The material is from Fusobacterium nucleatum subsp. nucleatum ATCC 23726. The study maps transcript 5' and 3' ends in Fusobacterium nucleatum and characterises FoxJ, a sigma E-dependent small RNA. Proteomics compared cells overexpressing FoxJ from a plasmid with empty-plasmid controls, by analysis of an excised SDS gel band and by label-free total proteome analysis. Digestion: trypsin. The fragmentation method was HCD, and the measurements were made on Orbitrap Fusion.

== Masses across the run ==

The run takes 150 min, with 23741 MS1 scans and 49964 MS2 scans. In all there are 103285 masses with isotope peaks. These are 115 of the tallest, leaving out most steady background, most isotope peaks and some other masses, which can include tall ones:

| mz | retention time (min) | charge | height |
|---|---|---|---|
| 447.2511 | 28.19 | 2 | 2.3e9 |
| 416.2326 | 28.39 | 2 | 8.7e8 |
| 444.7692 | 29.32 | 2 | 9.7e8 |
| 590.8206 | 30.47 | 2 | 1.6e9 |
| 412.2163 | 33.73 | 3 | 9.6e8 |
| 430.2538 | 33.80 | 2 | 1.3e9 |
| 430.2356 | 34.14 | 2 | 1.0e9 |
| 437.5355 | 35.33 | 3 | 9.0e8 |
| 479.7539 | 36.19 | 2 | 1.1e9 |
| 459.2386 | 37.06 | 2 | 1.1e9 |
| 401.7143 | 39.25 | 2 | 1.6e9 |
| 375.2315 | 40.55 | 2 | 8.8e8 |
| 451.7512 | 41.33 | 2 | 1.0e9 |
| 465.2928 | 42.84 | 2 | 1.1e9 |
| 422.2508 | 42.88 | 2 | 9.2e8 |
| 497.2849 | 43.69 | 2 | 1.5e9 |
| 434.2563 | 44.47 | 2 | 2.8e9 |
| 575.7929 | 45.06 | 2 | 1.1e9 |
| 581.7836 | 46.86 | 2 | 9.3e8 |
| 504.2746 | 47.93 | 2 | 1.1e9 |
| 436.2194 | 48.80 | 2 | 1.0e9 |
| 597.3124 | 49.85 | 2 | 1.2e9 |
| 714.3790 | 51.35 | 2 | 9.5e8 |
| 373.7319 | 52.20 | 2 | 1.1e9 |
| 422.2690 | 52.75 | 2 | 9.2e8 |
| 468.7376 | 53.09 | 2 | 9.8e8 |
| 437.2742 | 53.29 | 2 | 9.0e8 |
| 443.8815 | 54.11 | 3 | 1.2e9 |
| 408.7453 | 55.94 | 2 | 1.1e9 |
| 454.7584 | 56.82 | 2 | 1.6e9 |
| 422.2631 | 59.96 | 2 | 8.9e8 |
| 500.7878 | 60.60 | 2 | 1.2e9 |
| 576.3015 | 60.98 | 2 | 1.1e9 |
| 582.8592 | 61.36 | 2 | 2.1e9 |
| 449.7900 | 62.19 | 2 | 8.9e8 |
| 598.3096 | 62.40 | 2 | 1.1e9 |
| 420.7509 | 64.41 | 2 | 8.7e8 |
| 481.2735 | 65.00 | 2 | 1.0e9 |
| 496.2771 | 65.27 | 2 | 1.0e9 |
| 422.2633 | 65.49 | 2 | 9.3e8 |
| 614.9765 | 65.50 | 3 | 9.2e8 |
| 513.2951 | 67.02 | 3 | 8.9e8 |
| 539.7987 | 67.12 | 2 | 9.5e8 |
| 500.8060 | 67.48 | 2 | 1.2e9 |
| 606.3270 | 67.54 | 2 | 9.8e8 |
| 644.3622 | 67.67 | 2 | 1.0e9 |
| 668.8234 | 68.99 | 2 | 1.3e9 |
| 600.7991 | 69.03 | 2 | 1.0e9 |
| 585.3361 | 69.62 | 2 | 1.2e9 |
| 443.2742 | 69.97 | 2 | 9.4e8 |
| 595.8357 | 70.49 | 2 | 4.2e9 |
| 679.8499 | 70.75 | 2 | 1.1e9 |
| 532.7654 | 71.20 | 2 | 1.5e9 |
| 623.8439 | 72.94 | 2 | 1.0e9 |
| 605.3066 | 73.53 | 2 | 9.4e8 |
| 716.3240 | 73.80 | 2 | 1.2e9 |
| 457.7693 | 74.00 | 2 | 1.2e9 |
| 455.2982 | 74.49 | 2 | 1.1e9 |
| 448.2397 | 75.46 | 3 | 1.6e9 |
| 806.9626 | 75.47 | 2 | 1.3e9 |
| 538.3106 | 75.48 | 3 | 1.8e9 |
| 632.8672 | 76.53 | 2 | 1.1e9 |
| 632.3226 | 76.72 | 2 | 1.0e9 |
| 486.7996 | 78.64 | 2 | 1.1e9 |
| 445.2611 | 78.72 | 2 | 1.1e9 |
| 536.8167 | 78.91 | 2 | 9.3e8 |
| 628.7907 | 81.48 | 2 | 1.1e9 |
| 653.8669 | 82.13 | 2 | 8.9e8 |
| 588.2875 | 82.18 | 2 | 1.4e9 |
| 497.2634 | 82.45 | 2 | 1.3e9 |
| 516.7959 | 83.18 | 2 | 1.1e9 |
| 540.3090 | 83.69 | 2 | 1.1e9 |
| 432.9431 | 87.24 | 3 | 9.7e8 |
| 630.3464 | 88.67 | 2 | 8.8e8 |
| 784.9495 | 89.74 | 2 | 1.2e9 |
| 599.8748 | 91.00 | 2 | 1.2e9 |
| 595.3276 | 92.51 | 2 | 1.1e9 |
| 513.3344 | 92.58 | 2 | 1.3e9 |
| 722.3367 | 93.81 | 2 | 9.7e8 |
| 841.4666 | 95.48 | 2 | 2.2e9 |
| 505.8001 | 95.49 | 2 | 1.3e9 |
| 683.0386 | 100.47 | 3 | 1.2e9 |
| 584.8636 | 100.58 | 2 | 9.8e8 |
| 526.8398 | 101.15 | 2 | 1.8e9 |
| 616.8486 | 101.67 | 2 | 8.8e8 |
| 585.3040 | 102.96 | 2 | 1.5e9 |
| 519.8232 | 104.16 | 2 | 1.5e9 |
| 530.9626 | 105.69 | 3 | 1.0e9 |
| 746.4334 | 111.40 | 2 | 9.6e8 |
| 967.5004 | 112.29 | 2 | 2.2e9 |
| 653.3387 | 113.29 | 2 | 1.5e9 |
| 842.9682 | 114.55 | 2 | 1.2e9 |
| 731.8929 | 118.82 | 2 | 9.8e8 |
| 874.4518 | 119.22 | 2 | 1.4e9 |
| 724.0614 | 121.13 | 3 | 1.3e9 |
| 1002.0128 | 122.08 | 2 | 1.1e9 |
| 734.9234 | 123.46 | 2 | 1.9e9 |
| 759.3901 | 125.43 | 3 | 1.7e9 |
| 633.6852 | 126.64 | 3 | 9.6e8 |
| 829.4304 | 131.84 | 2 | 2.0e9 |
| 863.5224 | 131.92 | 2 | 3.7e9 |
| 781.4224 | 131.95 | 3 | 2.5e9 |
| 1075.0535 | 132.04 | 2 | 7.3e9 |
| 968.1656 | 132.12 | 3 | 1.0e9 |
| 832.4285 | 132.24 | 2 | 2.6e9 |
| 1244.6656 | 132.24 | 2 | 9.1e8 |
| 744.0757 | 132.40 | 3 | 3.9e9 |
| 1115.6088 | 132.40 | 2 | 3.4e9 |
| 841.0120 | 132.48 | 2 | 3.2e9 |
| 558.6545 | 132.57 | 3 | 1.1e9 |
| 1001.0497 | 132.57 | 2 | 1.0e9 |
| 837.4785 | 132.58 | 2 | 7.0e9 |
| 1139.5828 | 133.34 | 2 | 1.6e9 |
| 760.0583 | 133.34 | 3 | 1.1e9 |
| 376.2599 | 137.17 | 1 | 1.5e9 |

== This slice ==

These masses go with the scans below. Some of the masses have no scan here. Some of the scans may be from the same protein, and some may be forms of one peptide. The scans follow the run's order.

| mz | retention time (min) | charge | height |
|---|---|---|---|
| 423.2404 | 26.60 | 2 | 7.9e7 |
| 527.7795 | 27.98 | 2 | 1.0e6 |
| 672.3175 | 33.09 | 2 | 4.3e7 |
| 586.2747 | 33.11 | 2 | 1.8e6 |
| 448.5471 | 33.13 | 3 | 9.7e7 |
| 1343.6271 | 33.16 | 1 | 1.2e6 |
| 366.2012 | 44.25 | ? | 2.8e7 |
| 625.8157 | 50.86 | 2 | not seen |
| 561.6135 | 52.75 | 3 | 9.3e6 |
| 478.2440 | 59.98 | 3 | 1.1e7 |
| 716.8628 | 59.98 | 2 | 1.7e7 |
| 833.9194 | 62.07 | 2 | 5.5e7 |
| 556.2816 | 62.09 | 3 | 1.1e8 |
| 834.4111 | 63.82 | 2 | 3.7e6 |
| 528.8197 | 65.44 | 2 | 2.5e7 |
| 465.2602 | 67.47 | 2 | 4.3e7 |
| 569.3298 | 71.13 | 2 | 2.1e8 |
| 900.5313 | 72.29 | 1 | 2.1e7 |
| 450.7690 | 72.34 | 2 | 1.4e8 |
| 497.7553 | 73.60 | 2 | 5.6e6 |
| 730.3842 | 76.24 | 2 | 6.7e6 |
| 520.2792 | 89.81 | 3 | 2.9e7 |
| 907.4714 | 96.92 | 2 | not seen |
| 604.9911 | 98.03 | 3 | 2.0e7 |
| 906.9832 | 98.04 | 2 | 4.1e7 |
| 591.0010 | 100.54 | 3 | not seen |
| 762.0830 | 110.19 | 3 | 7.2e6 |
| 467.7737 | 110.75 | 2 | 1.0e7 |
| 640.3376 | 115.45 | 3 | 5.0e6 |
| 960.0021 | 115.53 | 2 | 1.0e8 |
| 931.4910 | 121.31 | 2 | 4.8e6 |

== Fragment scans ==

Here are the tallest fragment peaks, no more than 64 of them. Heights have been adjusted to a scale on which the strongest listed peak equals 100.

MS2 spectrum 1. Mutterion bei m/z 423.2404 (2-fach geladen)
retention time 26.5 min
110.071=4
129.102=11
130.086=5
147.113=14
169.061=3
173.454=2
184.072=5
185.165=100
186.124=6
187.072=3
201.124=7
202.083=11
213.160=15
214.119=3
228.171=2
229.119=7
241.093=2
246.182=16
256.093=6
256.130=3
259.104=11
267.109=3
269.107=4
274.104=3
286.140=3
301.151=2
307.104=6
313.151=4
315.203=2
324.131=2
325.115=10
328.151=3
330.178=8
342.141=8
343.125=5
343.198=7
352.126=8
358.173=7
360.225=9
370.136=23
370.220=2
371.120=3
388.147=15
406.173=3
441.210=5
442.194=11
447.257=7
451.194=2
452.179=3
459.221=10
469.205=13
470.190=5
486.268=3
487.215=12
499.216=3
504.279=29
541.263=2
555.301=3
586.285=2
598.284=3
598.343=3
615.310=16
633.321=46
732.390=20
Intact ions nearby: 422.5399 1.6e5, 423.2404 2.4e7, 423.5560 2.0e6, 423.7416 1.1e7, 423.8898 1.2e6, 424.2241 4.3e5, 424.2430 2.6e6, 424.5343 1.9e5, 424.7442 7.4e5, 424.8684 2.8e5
Top hit: IVEGSNVK, secure, 99%
Source protein: Triosephosphate isomerase (tpiA, Q8RDX7)
Peaks accounted for: 185.165: a2, 633.321: y6, 504.279: y5, 732.390: y7, 246.182: y2, 615.310: y6-H2O, 213.160: b2, 388.147: internal-EGSN, 147.113: y1, 259.104: internal-GSN, 202.083: internal-SN, 129.102: y1-H2O, 360.225: y3, 447.257: y4, 201.124: internal-VE-CO, 358.173: internal-GSNV, 229.119: internal-VE, 343.198: y3-NH3, 186.124: internal-NV-CO, 256.093: internal-EGS-H2O, 130.086: y1-NH3, 184.072: internal-SN-H2O, 274.104: internal-EGS, 187.072: internal-EG, 169.061: internal-EG-H2O, 286.140: internal-VEG, 214.119: internal-NV, 486.268: y5-H2O, 241.093: internal-GSN-H2O, 301.151: internal-SNV, 228.171: y2-H2O

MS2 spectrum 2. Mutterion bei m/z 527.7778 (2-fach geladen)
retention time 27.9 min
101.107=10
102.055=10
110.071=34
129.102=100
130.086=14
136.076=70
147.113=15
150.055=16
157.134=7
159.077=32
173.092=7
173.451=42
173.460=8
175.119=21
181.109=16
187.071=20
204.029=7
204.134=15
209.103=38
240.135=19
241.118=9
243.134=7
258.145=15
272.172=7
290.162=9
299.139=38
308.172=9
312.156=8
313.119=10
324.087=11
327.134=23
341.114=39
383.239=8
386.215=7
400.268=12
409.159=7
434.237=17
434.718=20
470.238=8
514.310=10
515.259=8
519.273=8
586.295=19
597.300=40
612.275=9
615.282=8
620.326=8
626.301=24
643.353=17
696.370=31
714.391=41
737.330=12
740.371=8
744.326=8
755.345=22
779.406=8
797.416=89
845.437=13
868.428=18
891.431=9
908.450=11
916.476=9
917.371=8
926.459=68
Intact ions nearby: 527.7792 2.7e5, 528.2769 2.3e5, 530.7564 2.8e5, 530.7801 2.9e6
Top hit: KETVYTASR, probable, 90%
Source protein: Dihydroorotase (pyrC, Q8RG88)
Peaks accounted for: 797.416: y7, 136.076: immonium Y, 926.459: y8, 597.300: y5, 696.370: y6, 175.119: y1, 240.135: b2-H2O, 434.237: y4, 258.145: b2, 908.450: y8-H2O, 101.107: a1, 102.055: immonium E, 241.118: b2-NH3, 779.406: y7-H2O, 519.273: p-NH3++

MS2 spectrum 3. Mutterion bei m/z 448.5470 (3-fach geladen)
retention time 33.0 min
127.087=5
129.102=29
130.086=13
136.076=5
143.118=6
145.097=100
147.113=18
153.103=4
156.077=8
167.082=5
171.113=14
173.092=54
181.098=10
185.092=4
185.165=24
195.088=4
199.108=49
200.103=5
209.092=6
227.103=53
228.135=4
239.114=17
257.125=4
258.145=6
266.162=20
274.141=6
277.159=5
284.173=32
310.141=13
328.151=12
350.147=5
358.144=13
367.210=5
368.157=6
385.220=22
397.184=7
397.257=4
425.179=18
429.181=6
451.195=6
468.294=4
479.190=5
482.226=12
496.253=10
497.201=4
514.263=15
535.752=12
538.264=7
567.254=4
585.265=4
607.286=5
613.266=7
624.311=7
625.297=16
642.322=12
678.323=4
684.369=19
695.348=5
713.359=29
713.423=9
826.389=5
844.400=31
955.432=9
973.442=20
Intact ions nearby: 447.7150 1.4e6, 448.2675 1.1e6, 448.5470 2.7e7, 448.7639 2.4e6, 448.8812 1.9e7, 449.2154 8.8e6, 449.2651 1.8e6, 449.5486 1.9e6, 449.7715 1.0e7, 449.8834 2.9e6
Top hit: TATPEMAQETHK, secure, 99%
Source protein: Triosephosphate isomerase (tpiA, Q8RDX7)
Peaks accounted for: 145.097: a2, 173.092: b2, 227.103: internal-PE, 199.108: internal-TP, 284.173: y2, 844.400: y7, 129.102: y1-H2O, 713.359: y6, 385.220: y3, 266.162: y2-H2O, 973.442: y8, 147.113: y1, 239.114: internal-TH, 625.297: y5-NH3, 514.263: y4, 171.113: internal-TP-CO, 310.141: internal-TPE-H2O, 358.144: internal-PEM, 130.086: y1-NH3, 642.322: y5, 482.226: b5-H2O, 328.151: internal-TPE, 535.752: y9++, 496.253: y4-H2O, 181.098: internal-TP-H2O, 955.432: y8-H2O, 624.311: y5-H2O, 613.266: b6-H2O, 274.141: b3, 209.092: internal-PE-H2O, 368.157: internal-ETH, 429.181: internal-PEMA, 826.389: y7-H2O, 350.147: internal-ETH-H2O, 200.103: internal-AQ, 367.210: y3-H2O, 695.348: y6-H2O

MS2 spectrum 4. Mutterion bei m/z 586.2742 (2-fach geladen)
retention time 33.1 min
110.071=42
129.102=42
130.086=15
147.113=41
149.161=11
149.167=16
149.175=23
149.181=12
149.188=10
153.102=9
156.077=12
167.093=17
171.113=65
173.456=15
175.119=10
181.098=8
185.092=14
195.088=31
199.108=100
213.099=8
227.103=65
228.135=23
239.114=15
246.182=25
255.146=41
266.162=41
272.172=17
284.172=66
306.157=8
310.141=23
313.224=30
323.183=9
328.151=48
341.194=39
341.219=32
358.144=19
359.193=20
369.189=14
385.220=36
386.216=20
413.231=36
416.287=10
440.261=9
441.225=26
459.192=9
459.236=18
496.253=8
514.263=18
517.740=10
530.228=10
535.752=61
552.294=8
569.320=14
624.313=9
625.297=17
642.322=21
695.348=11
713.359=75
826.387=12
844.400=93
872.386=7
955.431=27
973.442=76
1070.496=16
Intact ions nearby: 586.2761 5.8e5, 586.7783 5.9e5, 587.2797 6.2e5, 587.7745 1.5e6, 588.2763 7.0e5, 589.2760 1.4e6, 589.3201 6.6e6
Compared with scan 3, this peptide measures about 172.09 Da lighter. The two peak together, so the shorter may have broken off the longer in the ion source. Recurring here: that scan's y2, y3, y4, y5, y6, y7, y8 and y9++.
Top hit: TPEMAQETHK, secure, 99%
Source protein: Triosephosphate isomerase (tpiA, Q8RDX7)
Peaks accounted for: 199.108: b2, 844.400: y7, 973.442: y8, 713.359: y6, 284.172: y2, 227.103: internal-PE, 171.113: a2, 535.752: y9++, 328.151: b3, 110.071: immonium H, 129.102: y1-H2O, 147.113: y1, 266.162: y2-H2O, 385.220: y3, 955.431: y8-H2O, 310.141: b3-H2O, 642.322: y5, 358.144: internal-PEM, 514.263: y4, 625.297: y5-NH3, 1070.496: y9, 130.086: y1-NH3, 239.114: internal-TH, 826.387: y7-H2O, 695.348: y6-H2O, 530.228: b5, 624.313: y5-H2O, 459.192: b4, 496.253: y4-H2O, 181.098: b2-H2O

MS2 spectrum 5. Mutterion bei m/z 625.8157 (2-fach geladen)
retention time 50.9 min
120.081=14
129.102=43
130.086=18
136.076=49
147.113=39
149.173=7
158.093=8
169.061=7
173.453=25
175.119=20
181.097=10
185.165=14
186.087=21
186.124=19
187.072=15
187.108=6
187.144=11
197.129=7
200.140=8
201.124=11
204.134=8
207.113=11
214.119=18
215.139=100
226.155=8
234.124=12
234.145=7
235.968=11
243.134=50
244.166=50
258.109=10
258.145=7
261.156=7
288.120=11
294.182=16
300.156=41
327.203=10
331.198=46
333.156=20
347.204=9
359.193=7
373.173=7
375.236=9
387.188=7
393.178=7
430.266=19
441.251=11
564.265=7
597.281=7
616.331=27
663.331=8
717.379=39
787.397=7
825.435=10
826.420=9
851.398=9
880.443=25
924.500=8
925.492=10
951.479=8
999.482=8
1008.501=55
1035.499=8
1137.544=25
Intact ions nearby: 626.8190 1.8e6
Top hit: IEGAYTGEVSPK, secure, 99%
Source protein: Triosephosphate isomerase (tpiA, Q8RDX7)
Peaks accounted for: 215.139: a2, 1008.501: y10, 243.134: b2, 244.166: y2, 136.076: immonium Y, 331.198: y3, 129.102: y1-H2O, 300.156: b3, 717.379: y7, 147.113: y1, 616.331: y6, 1137.544: y11, 880.443: y8, 430.266: y4, 130.086: y1-NH3, 187.072: internal-EG, 288.120: internal-TGE, 258.109: internal-EGA, 951.479: y9, 226.155: y2-H2O, 393.178: internal-GAYT, 169.061: internal-EG-H2O, 387.188: internal-TGEV, 373.173: internal-GEVS, 359.193: y7++, 187.108: internal-VS

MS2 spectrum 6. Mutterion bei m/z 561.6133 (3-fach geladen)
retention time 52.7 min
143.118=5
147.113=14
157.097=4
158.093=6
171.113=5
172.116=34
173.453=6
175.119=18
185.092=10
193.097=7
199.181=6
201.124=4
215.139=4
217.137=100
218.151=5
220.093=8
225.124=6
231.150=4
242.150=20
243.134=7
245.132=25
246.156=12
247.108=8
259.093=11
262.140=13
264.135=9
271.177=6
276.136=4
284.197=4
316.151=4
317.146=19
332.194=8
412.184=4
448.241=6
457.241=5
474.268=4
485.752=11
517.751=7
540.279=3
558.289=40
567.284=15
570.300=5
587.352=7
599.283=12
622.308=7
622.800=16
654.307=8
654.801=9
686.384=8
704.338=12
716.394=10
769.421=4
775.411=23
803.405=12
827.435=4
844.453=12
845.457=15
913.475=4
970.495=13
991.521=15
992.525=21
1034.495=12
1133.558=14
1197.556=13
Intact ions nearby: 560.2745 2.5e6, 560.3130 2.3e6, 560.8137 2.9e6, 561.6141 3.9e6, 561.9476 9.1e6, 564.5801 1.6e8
Top hit: MIIQYGGSM(ox)KPENAK, secure, 99%
Source protein: Triosephosphate isomerase (tpiA, Q8RDX7)
Peaks accounted for: 217.137: a2, 558.289: y5, 245.132: b2, 567.284: y11-CH4SO++, 1133.558: y11-CH4SO, 147.113: y1, 1197.556: y11, 970.495: y10-CH4SO, 599.283: y11++, 1034.495: y10, 485.752: y10-CH4SO++, 654.801: y12-NH3++, 654.307: y12-H2O++, 686.384: y6, 332.194: y3, 517.751: y10++, 218.151: y2, 201.124: y2-NH3, 412.184: internal-PENA, 913.475: y9-CH4SO, 769.421: y7-CH4SO, 540.279: y5-H2O

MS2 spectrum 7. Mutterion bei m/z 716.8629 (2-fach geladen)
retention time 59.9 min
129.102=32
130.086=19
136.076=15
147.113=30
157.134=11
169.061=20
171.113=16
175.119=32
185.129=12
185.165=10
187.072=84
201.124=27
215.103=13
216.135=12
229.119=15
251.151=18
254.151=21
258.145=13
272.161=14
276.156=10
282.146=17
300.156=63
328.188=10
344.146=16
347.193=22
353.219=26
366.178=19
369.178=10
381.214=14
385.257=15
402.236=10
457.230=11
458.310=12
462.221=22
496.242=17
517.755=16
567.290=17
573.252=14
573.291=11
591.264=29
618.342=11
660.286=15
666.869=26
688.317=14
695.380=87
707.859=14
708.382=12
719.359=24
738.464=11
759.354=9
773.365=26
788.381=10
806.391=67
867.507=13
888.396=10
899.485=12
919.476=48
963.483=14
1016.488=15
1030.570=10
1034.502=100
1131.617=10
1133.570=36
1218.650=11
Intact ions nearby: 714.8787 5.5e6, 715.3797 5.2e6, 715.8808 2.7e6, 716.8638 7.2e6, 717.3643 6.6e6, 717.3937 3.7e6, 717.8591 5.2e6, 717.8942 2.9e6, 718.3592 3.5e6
Top hit: EGLVDLSKEDAEK, secure, 99%
Source protein: Triosephosphate isomerase (tpiA, Q8RDX7)
Peaks accounted for: 1034.502: y9, 187.072: b2, 806.391: y7, 300.156: b3, 919.476: y8, 1133.570: y10, 129.102: y1-H2O, 147.113: y1, 591.264: y5, 201.124: internal-LS, 719.359: y6, 347.193: y3, 462.221: y4, 169.061: b2-H2O, 130.086: y1-NH3, 567.290: y10++, 496.242: b5-H2O, 282.146: b3-H2O, 171.113: internal-GL, 517.755: y9++, 229.119: internal-DL, 1016.488: y9-H2O, 272.161: a3, 707.859: p-H2O++, 381.214: b4-H2O, 573.252: y5-H2O, 215.103: internal-VD, 258.145: y2-H2O, 216.135: internal-SK, 788.381: y7-H2O, 276.156: y2, 328.188: internal-LVD

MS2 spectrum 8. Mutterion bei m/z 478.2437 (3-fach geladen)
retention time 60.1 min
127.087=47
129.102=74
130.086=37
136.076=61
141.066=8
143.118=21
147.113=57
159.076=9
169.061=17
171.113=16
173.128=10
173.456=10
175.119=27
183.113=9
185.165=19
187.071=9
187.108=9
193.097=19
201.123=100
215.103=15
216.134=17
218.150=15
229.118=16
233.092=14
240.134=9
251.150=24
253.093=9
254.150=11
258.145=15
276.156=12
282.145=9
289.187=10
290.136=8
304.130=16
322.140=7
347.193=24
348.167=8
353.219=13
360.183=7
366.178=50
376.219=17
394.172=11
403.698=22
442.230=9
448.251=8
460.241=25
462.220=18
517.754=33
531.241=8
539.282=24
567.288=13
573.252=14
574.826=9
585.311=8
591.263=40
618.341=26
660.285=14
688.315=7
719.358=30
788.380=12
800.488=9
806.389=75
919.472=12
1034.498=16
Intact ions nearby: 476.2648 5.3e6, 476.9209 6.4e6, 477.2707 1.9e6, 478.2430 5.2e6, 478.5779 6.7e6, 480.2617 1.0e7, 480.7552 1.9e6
The same neutral mass as scan 7, in a different charge state and at about the same time. Recurring here: that scan's y4, y5, y6, y7, y8, y9, y9++ and y10++.
Top hit: EGLVDLSKEDAEK, secure, 99%
Source protein: Triosephosphate isomerase (tpiA, Q8RDX7)
Peaks accounted for: 806.389: y7, 129.102: y1-H2O, 147.113: y1, 591.263: y5, 130.086: y1-NH3, 517.754: y9++, 719.358: y6, 460.241: y8++, 347.193: y3, 403.698: y7++, 462.220: y4, 169.061: b2-H2O, 1034.498: y9, 258.145: y2-H2O, 573.252: y5-H2O, 567.288: y10++, 919.472: y8, 276.156: y2, 788.380: y7-H2O, 159.076: a2, 187.071: b2, 282.145: b3-H2O, 360.183: y6++

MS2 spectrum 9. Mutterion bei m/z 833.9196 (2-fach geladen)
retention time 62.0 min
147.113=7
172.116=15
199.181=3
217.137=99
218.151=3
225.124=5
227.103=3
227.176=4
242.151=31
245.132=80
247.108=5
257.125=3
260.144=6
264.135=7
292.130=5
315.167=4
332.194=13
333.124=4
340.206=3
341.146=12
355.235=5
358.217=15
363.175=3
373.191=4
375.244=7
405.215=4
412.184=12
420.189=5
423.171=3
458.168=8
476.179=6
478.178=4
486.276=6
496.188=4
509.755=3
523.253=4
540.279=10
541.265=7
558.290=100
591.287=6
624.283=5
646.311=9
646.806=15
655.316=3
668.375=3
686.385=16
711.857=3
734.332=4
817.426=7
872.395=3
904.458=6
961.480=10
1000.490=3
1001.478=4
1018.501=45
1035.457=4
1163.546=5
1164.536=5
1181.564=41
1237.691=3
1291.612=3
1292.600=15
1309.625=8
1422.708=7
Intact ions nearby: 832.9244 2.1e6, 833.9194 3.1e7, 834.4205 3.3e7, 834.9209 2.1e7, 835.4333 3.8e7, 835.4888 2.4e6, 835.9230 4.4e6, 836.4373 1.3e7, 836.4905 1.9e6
Against scan 6, this peptide measures about 15.99 Da lighter. Recurring here: scan 6's b2, y1, y2, y3, y5 and y6. Moved by the same mass, divided by the ion's charge: scan 6's y10 to 1018.501, y10++ to 509.755, y11 to 1181.564, y11++ to 591.287.
Top hit: MIIQYGGSMKPENAK, secure, 99%
Source protein: Triosephosphate isomerase (tpiA, Q8RDX7)
Peaks accounted for: 558.290: y5, 217.137: a2, 245.132: b2, 1018.501: y10, 1181.564: y11, 242.151: internal-IQ, 686.385: y6, 1292.600: y12-NH3, 646.806: y12-NH3++, 358.217: b3, 332.194: y3, 412.184: internal-PENA, 341.146: internal-PEN, 961.480: y9, 540.279: y5-H2O, 646.311: y12-H2O++, 1309.625: y12, 541.265: y5-NH3, 1422.708: y13, 817.426: y7, 264.135: internal-QY-CO, 147.113: y1, 591.287: y11++, 486.276: b4, 260.144: internal-MK, 904.458: y8, 292.130: internal-QY, 355.235: internal-IIQ, 1164.536: y11-NH3, 1163.546: y11-H2O, 1001.478: y10-NH3, 405.215: internal-IQY, 315.167: y3-NH3, 227.176: internal-II, 333.124: internal-GGSM, 218.151: y2, 1291.612: y12-H2O, 227.103: internal-PE, 509.755: y10++, 340.206: b3-H2O, 655.316: y12++, 1000.490: y10-H2O, 668.375: y6-H2O, 199.181: internal-II-CO, 711.857: y13++

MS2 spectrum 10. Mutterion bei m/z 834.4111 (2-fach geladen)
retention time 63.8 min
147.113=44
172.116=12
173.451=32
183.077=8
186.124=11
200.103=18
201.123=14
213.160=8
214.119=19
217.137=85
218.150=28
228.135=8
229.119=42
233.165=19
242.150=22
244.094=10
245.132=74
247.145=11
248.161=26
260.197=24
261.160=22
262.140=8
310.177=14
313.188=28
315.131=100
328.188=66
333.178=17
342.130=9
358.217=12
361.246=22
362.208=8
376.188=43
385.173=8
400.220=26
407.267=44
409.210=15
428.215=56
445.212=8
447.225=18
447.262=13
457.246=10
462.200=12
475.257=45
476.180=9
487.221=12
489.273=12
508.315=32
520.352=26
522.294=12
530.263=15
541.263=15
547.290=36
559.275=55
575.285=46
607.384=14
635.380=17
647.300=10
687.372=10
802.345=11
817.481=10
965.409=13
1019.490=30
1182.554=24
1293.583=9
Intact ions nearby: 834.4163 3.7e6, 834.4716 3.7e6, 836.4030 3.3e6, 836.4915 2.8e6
Against scan 9, the neutral mass is about 0.98 Da heavier. Shared peaks include scan 9's b2, b3, y1 and y2. Moved by the same mass: that scan's y3 to 333.178, y5 to 559.275, y6 to 687.372, y10 to 1019.490, y11 to 1182.554.
Top hit: MIIQYGGSMKPEN(deam)AK, secure, 98%
Source protein: Triosephosphate isomerase (tpiA, Q8RDX7)
Peaks accounted for: 217.137: a2, 245.132: b2, 559.275: y5, 147.113: y1, 1019.490: y10, 218.150: y2, 1182.554: y11, 333.178: y3, 541.263: y5-H2O, 201.123: y2-NH3, 358.217: b3, 687.372: y6, 647.300: y12-NH3++, 342.130: internal-PEN(deam), 1293.583: y12-NH3

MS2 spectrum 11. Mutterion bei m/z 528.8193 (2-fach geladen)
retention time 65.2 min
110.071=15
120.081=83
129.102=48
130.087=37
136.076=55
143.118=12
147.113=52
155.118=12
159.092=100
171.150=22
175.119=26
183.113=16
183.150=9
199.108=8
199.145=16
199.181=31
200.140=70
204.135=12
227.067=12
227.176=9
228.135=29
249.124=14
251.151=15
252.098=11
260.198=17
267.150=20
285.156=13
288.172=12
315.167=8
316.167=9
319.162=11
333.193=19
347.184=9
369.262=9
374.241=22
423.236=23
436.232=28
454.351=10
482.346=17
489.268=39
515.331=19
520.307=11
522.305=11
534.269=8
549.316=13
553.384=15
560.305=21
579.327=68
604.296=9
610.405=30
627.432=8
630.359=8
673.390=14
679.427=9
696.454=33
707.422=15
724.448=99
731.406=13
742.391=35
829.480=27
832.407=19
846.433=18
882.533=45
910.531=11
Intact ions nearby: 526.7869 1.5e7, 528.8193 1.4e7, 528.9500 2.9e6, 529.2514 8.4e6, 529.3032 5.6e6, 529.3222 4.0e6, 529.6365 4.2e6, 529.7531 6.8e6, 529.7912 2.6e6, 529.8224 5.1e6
Top hit: RLVIAGNWK, secure, 99%
Source protein: Triosephosphate isomerase (tpiA, Q8RDX7)
Peaks accounted for: 159.092: immonium W, 724.448: b7, 147.113: y1, 129.102: y1-H2O, 882.533: a8, 130.087: y1-NH3, 696.454: a7, 610.405: b6, 333.193: y2, 482.346: b4, 553.384: b5, 707.422: b7-NH3, 520.307: p-NH3++, 910.531: b8, 454.351: a4, 369.262: b3, 316.167: y2-NH3
Probable second peptide in the scan: NIGVIADGGIK, charge 2, m/z 528.81; its peaks: 228.135: b2, 260.198: y2, 285.156: b3, 374.241: y4, 489.268: y5, 560.305: y6, 673.390: y7, 829.480: y9

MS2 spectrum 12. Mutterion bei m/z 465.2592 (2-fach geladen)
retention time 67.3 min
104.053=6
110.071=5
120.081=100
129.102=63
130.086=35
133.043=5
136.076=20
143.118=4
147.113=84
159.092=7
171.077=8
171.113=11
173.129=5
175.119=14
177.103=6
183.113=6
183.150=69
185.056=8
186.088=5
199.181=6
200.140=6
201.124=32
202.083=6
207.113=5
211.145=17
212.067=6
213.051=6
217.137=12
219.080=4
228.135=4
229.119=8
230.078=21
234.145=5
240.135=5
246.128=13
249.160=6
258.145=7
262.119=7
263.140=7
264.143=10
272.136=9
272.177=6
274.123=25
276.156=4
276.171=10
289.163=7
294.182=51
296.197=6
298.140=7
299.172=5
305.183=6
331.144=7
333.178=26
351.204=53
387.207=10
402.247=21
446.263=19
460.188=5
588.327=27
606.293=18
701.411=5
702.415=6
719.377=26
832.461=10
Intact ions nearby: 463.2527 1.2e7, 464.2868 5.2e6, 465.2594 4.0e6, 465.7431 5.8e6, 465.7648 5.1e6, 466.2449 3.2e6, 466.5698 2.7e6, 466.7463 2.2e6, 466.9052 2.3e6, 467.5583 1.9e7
Top hit: PILC(cam)IGEK, secure, 99%
Source protein: Triosephosphate isomerase (tpiA, Q8RDX7)
Peaks accounted for: 147.113: y1, 183.150: a2, 129.102: y1-H2O, 130.086: y1-NH3, 333.178: y3, 719.377: y6, 446.263: y4, 606.293: y5, 211.145: b2, 387.207: internal-ILC(cam), 832.461: y7, 258.145: y2-H2O, 331.144: internal-C(cam)IG, 133.043: immonium C(cam), 460.188: internal-C(cam)IGE, 276.156: y2

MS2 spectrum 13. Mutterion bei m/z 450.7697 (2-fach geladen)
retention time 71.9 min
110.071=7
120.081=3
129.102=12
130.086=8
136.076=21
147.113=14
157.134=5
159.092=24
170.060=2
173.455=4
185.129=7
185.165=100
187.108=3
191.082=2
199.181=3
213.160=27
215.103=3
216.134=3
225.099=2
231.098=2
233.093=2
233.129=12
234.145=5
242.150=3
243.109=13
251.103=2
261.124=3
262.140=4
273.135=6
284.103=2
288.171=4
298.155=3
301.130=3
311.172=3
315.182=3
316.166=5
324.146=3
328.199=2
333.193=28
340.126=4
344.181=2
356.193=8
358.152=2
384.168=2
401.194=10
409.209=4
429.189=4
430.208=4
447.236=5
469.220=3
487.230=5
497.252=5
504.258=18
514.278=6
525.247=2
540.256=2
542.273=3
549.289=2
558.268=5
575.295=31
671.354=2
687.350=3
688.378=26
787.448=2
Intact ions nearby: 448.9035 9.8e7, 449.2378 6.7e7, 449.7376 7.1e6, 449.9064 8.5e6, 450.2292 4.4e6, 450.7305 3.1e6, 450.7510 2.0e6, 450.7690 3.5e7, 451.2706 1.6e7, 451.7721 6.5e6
Relative to scan 11, the neutral mass is about 156.10 Da lighter. Shared peaks include scan 11's y1 and y2. Moved by the same mass: scan 11's b3 to 213.160 (b2 here).
Top hit: LVIAGNWK, secure, 99%
Source protein: Triosephosphate isomerase (tpiA, Q8RDX7)
Peaks accounted for: 185.165: a2, 575.295: y5, 333.193: y2, 213.160: b2, 688.378: y6, 159.092: immonium W, 504.258: y4, 147.113: y1, 243.109: internal-AGN, 129.102: y1-H2O, 130.086: y1-NH3, 356.193: internal-IAGN, 185.129: internal-IA, 273.135: internal-NW-CO, 447.236: y3, 157.134: internal-IA-CO, 487.230: y4-NH3, 316.166: y2-NH3, 558.268: y5-NH3, 429.189: internal-AGNW, 430.208: y3-NH3, 315.182: y2-H2O, 301.130: internal-NW, 242.150: internal-IAG, 787.448: y7, 671.354: y6-NH3, 358.152: internal-GNW

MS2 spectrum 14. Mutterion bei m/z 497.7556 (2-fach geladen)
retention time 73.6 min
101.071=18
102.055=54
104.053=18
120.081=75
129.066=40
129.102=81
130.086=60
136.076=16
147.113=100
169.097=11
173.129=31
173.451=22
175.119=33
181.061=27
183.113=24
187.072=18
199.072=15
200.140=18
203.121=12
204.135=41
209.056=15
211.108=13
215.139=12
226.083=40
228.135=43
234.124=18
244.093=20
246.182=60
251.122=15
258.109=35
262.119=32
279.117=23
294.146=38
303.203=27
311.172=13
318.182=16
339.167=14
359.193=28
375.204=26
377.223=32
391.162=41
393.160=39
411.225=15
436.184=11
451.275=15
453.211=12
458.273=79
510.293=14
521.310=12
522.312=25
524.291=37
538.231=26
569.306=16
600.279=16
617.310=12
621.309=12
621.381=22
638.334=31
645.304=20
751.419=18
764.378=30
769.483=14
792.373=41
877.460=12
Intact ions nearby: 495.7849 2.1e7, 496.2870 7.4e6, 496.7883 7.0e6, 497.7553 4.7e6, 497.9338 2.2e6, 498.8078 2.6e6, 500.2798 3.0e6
Top hit: ENLNFMVK, secure, 99%
Source protein: 2-C-methyl-D-erythritol 4-phosphate cytidylyltransferase (ispD, Q8R6H2)
Peaks accounted for: 147.113: y1, 129.102: y1-H2O, 120.081: immonium F, 130.086: y1-NH3, 246.182: y2, 102.055: a1, 226.083: b2-H2O, 393.160: internal-NFM, 524.291: y4, 377.223: y3, 638.334: y5, 375.204: internal-LNF, 244.093: b2, 751.419: y6, 104.053: immonium M, 600.279: b5-H2O, 339.167: b3-H2O, 621.309: y5-NH3, 453.211: b4-H2O

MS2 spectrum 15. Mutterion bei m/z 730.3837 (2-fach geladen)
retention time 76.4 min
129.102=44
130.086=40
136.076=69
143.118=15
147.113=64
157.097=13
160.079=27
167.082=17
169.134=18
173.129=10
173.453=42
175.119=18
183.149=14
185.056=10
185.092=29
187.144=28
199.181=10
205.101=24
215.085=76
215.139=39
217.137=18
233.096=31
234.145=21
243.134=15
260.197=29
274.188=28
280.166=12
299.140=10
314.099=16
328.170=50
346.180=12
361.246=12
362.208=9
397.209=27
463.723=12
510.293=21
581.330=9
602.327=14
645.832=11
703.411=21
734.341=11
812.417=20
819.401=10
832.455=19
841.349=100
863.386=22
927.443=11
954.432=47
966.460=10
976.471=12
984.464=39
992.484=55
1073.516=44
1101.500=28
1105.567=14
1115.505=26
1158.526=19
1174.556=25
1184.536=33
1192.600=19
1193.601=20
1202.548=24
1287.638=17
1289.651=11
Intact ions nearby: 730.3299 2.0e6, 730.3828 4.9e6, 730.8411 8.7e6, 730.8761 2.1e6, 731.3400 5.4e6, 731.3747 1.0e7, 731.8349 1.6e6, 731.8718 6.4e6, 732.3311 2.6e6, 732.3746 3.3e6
Top hit: GIPSIC(cam)ESTQIVR, probable, 90%
Source protein: Dihydroorotase (pyrC, Q8RG88)
Peaks accounted for: 992.484: y8, 274.188: y2, 703.411: y6, 1193.601: y10 M+1, 1192.600: y10, 832.455: y7, 175.119: y1, 143.118: a2, 1105.567: y9, 1289.651: y11
Probable second peptide in the scan: MTLMGDGSSALYSK, charge 2, m/z 730.84; its peaks: 147.113: y1, 233.096: b2, 234.145: y2, 346.180: b3, 397.209: y3, 510.293: y4, 581.330: y5, 812.417: y8, 927.443: y9, 984.464: y10, 1115.505: y11

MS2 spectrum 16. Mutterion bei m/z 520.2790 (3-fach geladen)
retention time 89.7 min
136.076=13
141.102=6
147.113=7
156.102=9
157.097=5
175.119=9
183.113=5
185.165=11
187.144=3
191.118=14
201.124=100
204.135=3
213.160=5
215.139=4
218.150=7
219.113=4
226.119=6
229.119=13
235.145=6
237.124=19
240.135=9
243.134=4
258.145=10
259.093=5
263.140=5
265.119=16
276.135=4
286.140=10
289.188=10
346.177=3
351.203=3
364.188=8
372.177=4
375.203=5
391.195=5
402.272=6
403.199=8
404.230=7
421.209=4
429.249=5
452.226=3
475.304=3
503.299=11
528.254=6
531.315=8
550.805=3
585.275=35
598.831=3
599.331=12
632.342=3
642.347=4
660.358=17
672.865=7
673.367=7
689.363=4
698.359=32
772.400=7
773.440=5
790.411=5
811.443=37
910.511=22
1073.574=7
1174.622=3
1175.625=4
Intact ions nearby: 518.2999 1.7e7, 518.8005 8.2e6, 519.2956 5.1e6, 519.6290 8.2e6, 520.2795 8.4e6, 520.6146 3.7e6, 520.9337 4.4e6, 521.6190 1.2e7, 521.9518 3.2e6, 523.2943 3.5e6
Top hit: DIGVTYVILGHSER, secure, 99%
Source protein: Triosephosphate isomerase (tpiA, Q8RDX7)
Peaks accounted for: 201.124: a2, 811.443: y7, 585.275: y5, 698.359: y6, 910.511: y8, 237.124: internal-TY-CO, 265.119: internal-TY, 136.076: immonium Y, 229.119: b2, 185.165: internal-VI-CO, 286.140: b3, 258.145: a3, 175.119: y1, 364.188: internal-VTY, 1073.574: y9, 528.254: y4, 235.145: internal-YV-CO, 213.160: internal-VI, 263.140: internal-YV, 157.097: internal-GV, 391.195: y3, 1175.625: y10 M+1, 421.209: internal-GVTY, 1174.622: y10, 346.177: internal-VTY-H2O

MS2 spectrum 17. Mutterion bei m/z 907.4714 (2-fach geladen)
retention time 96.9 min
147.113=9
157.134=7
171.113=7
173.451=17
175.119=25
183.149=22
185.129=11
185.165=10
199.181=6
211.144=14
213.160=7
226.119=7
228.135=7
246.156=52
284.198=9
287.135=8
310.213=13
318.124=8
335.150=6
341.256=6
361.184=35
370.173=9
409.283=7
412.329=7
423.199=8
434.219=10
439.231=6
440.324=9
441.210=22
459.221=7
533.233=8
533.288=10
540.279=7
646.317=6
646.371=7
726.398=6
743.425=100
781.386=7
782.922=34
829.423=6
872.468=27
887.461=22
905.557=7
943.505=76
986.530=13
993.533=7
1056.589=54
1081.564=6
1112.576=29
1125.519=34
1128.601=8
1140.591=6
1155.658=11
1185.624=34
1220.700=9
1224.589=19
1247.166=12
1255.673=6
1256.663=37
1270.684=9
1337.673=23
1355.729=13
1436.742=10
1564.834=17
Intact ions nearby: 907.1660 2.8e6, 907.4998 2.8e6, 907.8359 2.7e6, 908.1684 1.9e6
Top hit: TATGGAVAGAAVGALLGN(deam)DAR, secure, 98%
Source protein: YMGG-like Gly-zipper domain-containing protein (HMPREF0397_0433, D5RB48)
Peaks accounted for: 246.156: y2, 1256.663: y14, 361.184: y3, 1185.624: y13, 175.119: y1, 887.461: y9, 441.210: b6-H2O, 1355.729: y15, 986.530: y10, 1436.742: b18-NH3, 284.198: internal-LLG, 370.173: b5-H2O, 287.135: internal-ATGG, 533.233: y5, 1128.601: y12, 459.221: b6, 228.135: internal-GAV, 540.279: b7-H2O, 646.317: y6

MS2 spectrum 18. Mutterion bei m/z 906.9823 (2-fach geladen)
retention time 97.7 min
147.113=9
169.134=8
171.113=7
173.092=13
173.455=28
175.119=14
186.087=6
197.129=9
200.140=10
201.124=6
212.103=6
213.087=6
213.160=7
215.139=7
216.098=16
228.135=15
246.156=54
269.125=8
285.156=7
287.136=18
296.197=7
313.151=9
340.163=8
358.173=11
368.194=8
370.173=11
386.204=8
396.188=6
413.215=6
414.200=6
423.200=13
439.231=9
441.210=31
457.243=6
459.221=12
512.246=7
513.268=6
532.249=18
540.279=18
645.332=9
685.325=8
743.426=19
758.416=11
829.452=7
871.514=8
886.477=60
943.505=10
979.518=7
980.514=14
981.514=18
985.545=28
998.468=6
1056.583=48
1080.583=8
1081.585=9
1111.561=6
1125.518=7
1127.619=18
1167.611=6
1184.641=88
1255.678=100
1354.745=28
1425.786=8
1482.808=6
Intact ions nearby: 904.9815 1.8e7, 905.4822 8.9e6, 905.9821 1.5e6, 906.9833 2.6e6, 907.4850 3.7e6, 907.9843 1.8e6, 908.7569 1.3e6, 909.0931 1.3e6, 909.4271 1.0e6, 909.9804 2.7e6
Relative to scan 17, this peptide measures about 0.98 Da lighter. Recurring here: scan 17's b6, y1 and y2. Moved by the same mass: scan 17's y5 to 532.249, y6 to 645.332, y9 to 886.477, y10 to 985.545, y12 to 1127.619.
Top hit: TATGGAVAGAAVGALLGNDAR, secure, 99%
Source protein: YMGG-like Gly-zipper domain-containing protein (HMPREF0397_0433, D5RB48)
Peaks accounted for: 1255.678: y14, 1184.641: y13, 886.477: y9, 246.156: y2, 1056.583: y11, 441.210: b6-H2O, 1354.745: y15, 985.545: y10, 1127.619: y12, 540.279: b7-H2O, 287.136: internal-ATGG, 532.249: y5, 216.098: internal-TGG, 228.135: internal-GAV, 175.119: y1, 173.092: b2, 459.221: b6, 370.173: b5-H2O, 758.416: y7, 645.332: y6, 313.151: b4-H2O, 1425.786: y16, 829.452: y8, 171.113: internal-AV, 285.156: internal-LGN, 1167.611: y13-NH3, 186.087: internal-GGA, 1482.808: y17

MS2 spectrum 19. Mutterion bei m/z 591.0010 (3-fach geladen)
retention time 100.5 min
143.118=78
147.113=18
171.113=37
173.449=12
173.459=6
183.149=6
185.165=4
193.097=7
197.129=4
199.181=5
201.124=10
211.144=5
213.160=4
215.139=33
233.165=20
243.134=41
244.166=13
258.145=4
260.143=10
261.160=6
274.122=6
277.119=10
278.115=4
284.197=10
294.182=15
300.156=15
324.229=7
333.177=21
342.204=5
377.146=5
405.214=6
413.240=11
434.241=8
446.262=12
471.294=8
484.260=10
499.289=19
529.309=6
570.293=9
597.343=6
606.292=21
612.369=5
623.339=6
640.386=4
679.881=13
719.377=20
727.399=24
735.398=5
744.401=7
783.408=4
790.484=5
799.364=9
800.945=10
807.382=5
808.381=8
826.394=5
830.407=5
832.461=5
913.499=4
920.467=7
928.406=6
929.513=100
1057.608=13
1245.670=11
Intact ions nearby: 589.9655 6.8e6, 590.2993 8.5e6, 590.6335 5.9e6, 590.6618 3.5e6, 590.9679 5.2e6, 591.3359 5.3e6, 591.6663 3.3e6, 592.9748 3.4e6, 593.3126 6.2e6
Against scan 12, the neutral mass is about 841.48 Da heavier. Recurring here: scan 12's y1, y3, y4, y5, y6 and y7.
Top hit: AVLEIGMKPILC(cam)IGEK, secure, 99%
Source protein: Triosephosphate isomerase (tpiA, Q8RDX7)
Peaks accounted for: 929.513: y8, 143.118: a2, 243.134: internal-LE, 171.113: b2, 215.139: internal-LE-CO, 333.177: y3, 606.292: y5, 719.377: y6, 147.113: y1, 300.156: internal-EIG, 1057.608: y9, 679.881: y12++, 446.262: y4, 1245.670: y11, 413.240: b4, 284.197: b3, 260.143: internal-MK, 484.260: internal-PILC(cam), 800.945: y14++, 744.401: y13++, 324.229: internal-PIL, 529.309: y9++, 274.122: internal-LC(cam), 597.343: internal-PILC(cam)I, 183.149: internal-PI-CO, 623.339: y11++, 832.461: y7, 735.398: y13-H2O++, 211.144: internal-PI, 342.204: internal-VLE, 185.165: internal-VL-CO, 258.145: y2-H2O, 213.160: internal-VL
Probable second peptide in the scan: KAGELIDIENDFEFK, charge 3, m/z 589.97; its peaks: 294.182: y2, 499.289: b5, 570.293: y4, 612.369: b6, 727.399: b7, 799.364: y6, 928.406: y7

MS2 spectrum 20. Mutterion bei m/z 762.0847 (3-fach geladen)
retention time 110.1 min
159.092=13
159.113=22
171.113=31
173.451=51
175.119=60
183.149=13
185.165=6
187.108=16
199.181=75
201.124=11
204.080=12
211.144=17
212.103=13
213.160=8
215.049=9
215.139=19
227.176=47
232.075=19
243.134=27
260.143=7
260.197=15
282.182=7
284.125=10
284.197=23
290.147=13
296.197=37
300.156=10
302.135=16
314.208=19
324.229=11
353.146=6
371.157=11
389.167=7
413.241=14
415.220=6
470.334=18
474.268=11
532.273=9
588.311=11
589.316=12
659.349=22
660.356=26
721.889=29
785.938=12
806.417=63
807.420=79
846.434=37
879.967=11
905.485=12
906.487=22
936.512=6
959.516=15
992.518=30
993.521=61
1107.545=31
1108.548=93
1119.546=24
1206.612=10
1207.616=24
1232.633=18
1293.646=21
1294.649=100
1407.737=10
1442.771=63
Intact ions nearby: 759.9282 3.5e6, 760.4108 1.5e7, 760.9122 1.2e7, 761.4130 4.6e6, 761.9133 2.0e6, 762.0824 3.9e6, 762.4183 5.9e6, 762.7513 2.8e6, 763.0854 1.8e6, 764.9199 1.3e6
Against scan 19, the neutral mass is about 513.25 Da heavier. Shared peaks include that scan's b2, b3 and b4. Shifted by that mass: that scan's y3 to 846.434 (y7 here), y4 to 959.516 (y8 here), y5 to 1119.546 (y9 here), y6 to 1232.633 (y10 here), y8 to 1442.771 (y12 here).
Top hit: AVLEIGMKPILC(cam)IGEKLEDR, secure, 99%
Source protein: Triosephosphate isomerase (tpiA, Q8RDX7)
Peaks accounted for: 1442.771: y12, 175.119: y1, 846.434: y7, 171.113: b2, 992.518: y17-NH3++, 721.889: y12++, 1119.546: y9, 284.197: b3, 1232.633: y10, 959.516: y8, 413.241: b4, 290.147: y2, 785.938: y13++, 879.967: y15++, 324.229: internal-PIL, 300.156: internal-EIG, 532.273: y4, 936.512: y16++

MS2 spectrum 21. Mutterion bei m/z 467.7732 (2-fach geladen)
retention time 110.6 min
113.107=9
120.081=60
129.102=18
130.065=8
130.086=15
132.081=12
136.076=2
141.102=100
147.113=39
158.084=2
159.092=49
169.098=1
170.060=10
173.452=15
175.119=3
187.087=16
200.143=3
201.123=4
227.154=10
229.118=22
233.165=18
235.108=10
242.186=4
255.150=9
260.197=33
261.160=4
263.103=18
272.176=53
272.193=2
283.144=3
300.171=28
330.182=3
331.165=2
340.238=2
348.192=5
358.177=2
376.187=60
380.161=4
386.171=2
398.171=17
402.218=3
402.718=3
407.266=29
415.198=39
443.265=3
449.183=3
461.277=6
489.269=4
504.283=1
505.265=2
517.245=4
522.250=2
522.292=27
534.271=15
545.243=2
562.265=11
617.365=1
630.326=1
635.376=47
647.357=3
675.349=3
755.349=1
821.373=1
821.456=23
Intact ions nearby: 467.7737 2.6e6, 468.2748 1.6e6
Top hit: IWLDFIK, probable, 90%
Source protein: Disulfide isomerase (HMPREF0397_0026, D5R9Z1)
Peaks accounted for: 120.081: immonium F, 376.187: internal-LDF, 272.176: a2, 159.092: immonium W, 635.376: y5, 147.113: y1, 415.198: internal-WLD, 260.197: y2, 407.266: y3, 300.171: b2, 522.292: y4, 821.456: y6, 229.118: internal-LD, 233.165: internal-FI-CO, 129.102: y1-H2O, 263.103: internal-DF, 130.086: y1-NH3, 562.265: internal-WLDF, 235.108: internal-DF-CO, 242.186: y2-H2O, 261.160: internal-FI, 201.123: internal-LD-CO, 489.269: internal-LDFI, 402.718: y6-NH3++, 647.357: a5, 675.349: b5, 505.265: y4-NH3, 504.283: y4-H2O, 617.365: y5-H2O

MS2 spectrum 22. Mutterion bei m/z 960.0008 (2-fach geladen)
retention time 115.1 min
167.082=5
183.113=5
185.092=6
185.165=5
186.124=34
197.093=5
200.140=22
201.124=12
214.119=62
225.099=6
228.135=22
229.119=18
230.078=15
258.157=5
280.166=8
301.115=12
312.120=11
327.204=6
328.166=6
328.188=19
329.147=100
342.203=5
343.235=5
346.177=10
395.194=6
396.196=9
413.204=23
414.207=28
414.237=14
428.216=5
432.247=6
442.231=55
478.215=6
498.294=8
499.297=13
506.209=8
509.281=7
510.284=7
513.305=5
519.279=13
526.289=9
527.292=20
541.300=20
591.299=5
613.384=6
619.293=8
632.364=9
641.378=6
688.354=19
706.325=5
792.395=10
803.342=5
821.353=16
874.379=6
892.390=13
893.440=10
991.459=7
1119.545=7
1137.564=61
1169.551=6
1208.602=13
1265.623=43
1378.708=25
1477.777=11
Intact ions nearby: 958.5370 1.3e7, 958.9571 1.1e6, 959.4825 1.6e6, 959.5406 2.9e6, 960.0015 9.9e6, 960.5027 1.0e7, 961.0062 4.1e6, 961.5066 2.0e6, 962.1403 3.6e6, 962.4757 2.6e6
Top hit: NVDIVIGAPFTC(cam)LSDAVK, secure, 99%
Source protein: Triosephosphate isomerase (tpiA, Q8RDX7)
Peaks accounted for: 329.147: b3, 214.119: b2, 1137.564: y10, 442.231: b4, 1265.623: y12, 186.124: a2, 1378.708: y13, 541.300: b5, 328.188: internal-VDI, 229.119: internal-DI, 414.237: y4-H2O, 1208.602: y11, 519.279: y5, 201.124: internal-LS, 1477.777: y14, 312.120: b3-NH3, 893.440: y8, 346.177: internal-PFT, 792.395: y7, 632.364: y6, 619.293: internal-PFTC(cam)L, 506.209: internal-PFTC(cam), 1119.545: y10-H2O, 432.247: y4, 328.166: internal-PFT-H2O, 197.093: b2-NH3, 706.325: internal-PFTC(cam)LS, 513.305: a5, 183.113: internal-LS-H2O

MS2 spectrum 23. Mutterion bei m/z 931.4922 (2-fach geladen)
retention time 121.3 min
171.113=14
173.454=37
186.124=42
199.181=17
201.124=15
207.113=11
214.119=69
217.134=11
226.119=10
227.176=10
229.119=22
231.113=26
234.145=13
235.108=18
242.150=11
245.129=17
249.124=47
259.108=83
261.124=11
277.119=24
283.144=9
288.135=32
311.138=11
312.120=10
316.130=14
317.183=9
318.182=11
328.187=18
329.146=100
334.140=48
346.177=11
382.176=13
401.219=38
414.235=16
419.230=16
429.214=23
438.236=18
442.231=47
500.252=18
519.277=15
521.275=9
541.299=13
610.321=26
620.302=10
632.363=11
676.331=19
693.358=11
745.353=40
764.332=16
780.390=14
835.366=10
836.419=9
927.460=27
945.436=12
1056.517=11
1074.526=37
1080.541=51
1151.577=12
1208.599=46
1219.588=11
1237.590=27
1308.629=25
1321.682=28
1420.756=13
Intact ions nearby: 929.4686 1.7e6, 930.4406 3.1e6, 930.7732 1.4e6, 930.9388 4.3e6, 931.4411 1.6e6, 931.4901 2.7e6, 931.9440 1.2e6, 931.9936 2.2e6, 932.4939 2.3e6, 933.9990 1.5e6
Against scan 22, the neutral mass is about 57.02 Da lighter. Recurring here: that scan's b2, b3, b4, b5, y5 and y6. Shifted by that mass: scan 22's y8 to 836.419, y10 to 1080.541, y11 to 1151.577, y12 to 1208.599, y13 to 1321.682.
Top hit: NVDIVIGAPFTCLSDAVK, secure, 99%
Source protein: Triosephosphate isomerase (tpiA, Q8RDX7)
Peaks accounted for: 329.146: b3, 214.119: b2, 1080.541: y10, 442.231: b4, 1208.599: y12, 186.124: a2, 1321.682: y13, 328.187: internal-VDI, 414.235: y4-H2O, 519.277: y5, 541.299: b5, 1420.756: y14, 1151.577: y11, 632.363: y6, 242.150: internal-IGA, 346.177: internal-PFT, 311.138: b3-H2O, 226.119: internal-GAP, 312.120: b3-NH3, 836.419: y8

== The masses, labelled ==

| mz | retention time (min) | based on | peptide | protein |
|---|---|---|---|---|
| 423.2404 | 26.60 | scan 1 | IVEGSNVK | tpiA |
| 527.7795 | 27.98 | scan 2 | KETVYTASR | pyrC |
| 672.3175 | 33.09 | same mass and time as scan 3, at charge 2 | TATPEMAQETHK | tpiA |
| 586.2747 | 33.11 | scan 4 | TPEMAQETHK | tpiA |
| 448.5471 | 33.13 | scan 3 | TATPEMAQETHK | tpiA |
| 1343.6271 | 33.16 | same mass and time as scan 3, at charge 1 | TATPEMAQETHK | tpiA |
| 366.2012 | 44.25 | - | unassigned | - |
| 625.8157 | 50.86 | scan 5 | IEGAYTGEVSPK | tpiA |
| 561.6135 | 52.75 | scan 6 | MIIQYGGSM(ox)KPENAK | tpiA |
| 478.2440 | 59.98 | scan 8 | EGLVDLSKEDAEK | tpiA |
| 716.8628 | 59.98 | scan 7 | EGLVDLSKEDAEK | tpiA |
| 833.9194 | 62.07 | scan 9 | MIIQYGGSMKPENAK | tpiA |
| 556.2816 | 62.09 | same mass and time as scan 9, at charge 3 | MIIQYGGSMKPENAK | tpiA |
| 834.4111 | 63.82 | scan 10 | MIIQYGGSMKPEN(deam)AK | tpiA |
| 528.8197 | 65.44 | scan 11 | RLVIAGNWK | tpiA |
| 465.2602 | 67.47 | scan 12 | PILC(cam)IGEK | tpiA |
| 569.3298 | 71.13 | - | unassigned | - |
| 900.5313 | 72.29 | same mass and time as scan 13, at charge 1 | LVIAGNWK | tpiA |
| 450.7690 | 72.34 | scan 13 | LVIAGNWK | tpiA |
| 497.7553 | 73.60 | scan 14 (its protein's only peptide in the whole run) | ENLNFMVK | ispD (rests on one peptide) |
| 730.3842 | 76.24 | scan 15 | GIPSIC(cam)ESTQIVR | pyrC |
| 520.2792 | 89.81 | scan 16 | DIGVTYVILGHSER | tpiA |
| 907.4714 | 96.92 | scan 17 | TATGGAVAGAAVGALLGN(deam)DAR | YMGG-like Gly-zipper domain-containing protein (D5RB48) |
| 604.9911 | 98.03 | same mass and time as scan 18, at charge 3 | TATGGAVAGAAVGALLGNDAR | YMGG-like Gly-zipper domain-containing protein (D5RB48) |
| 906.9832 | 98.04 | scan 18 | TATGGAVAGAAVGALLGNDAR | YMGG-like Gly-zipper domain-containing protein (D5RB48) |
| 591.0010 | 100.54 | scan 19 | AVLEIGMKPILC(cam)IGEK | tpiA |
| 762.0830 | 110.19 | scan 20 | AVLEIGMKPILC(cam)IGEKLEDR | tpiA |
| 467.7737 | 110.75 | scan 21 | IWLDFIK | Disulfide isomerase (D5R9Z1) |
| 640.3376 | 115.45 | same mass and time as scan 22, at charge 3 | NVDIVIGAPFTC(cam)LSDAVK | tpiA |
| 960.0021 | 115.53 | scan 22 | NVDIVIGAPFTC(cam)LSDAVK | tpiA |
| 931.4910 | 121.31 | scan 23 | NVDIVIGAPFTCLSDAVK | tpiA |

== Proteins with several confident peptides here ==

- Scans 1, 3, 4, 5, 6, 7, 8, 9, 10, 11, 12, 13, 16, 19, 20, 22 and 23: 13 peptides of Triosephosphate isomerase (tpiA, Q8RDX7). These scans cover residues 3-11, 35-60, 70-81, 85-98, 115-134, 149-161, 177-188 and 206-220 of its 251 residues.
- Scans 2 and 15: 2 peptides of Dihydroorotase (pyrC, Q8RG88). These scans cover residues 67-75 and 199-211 of its 425 residues.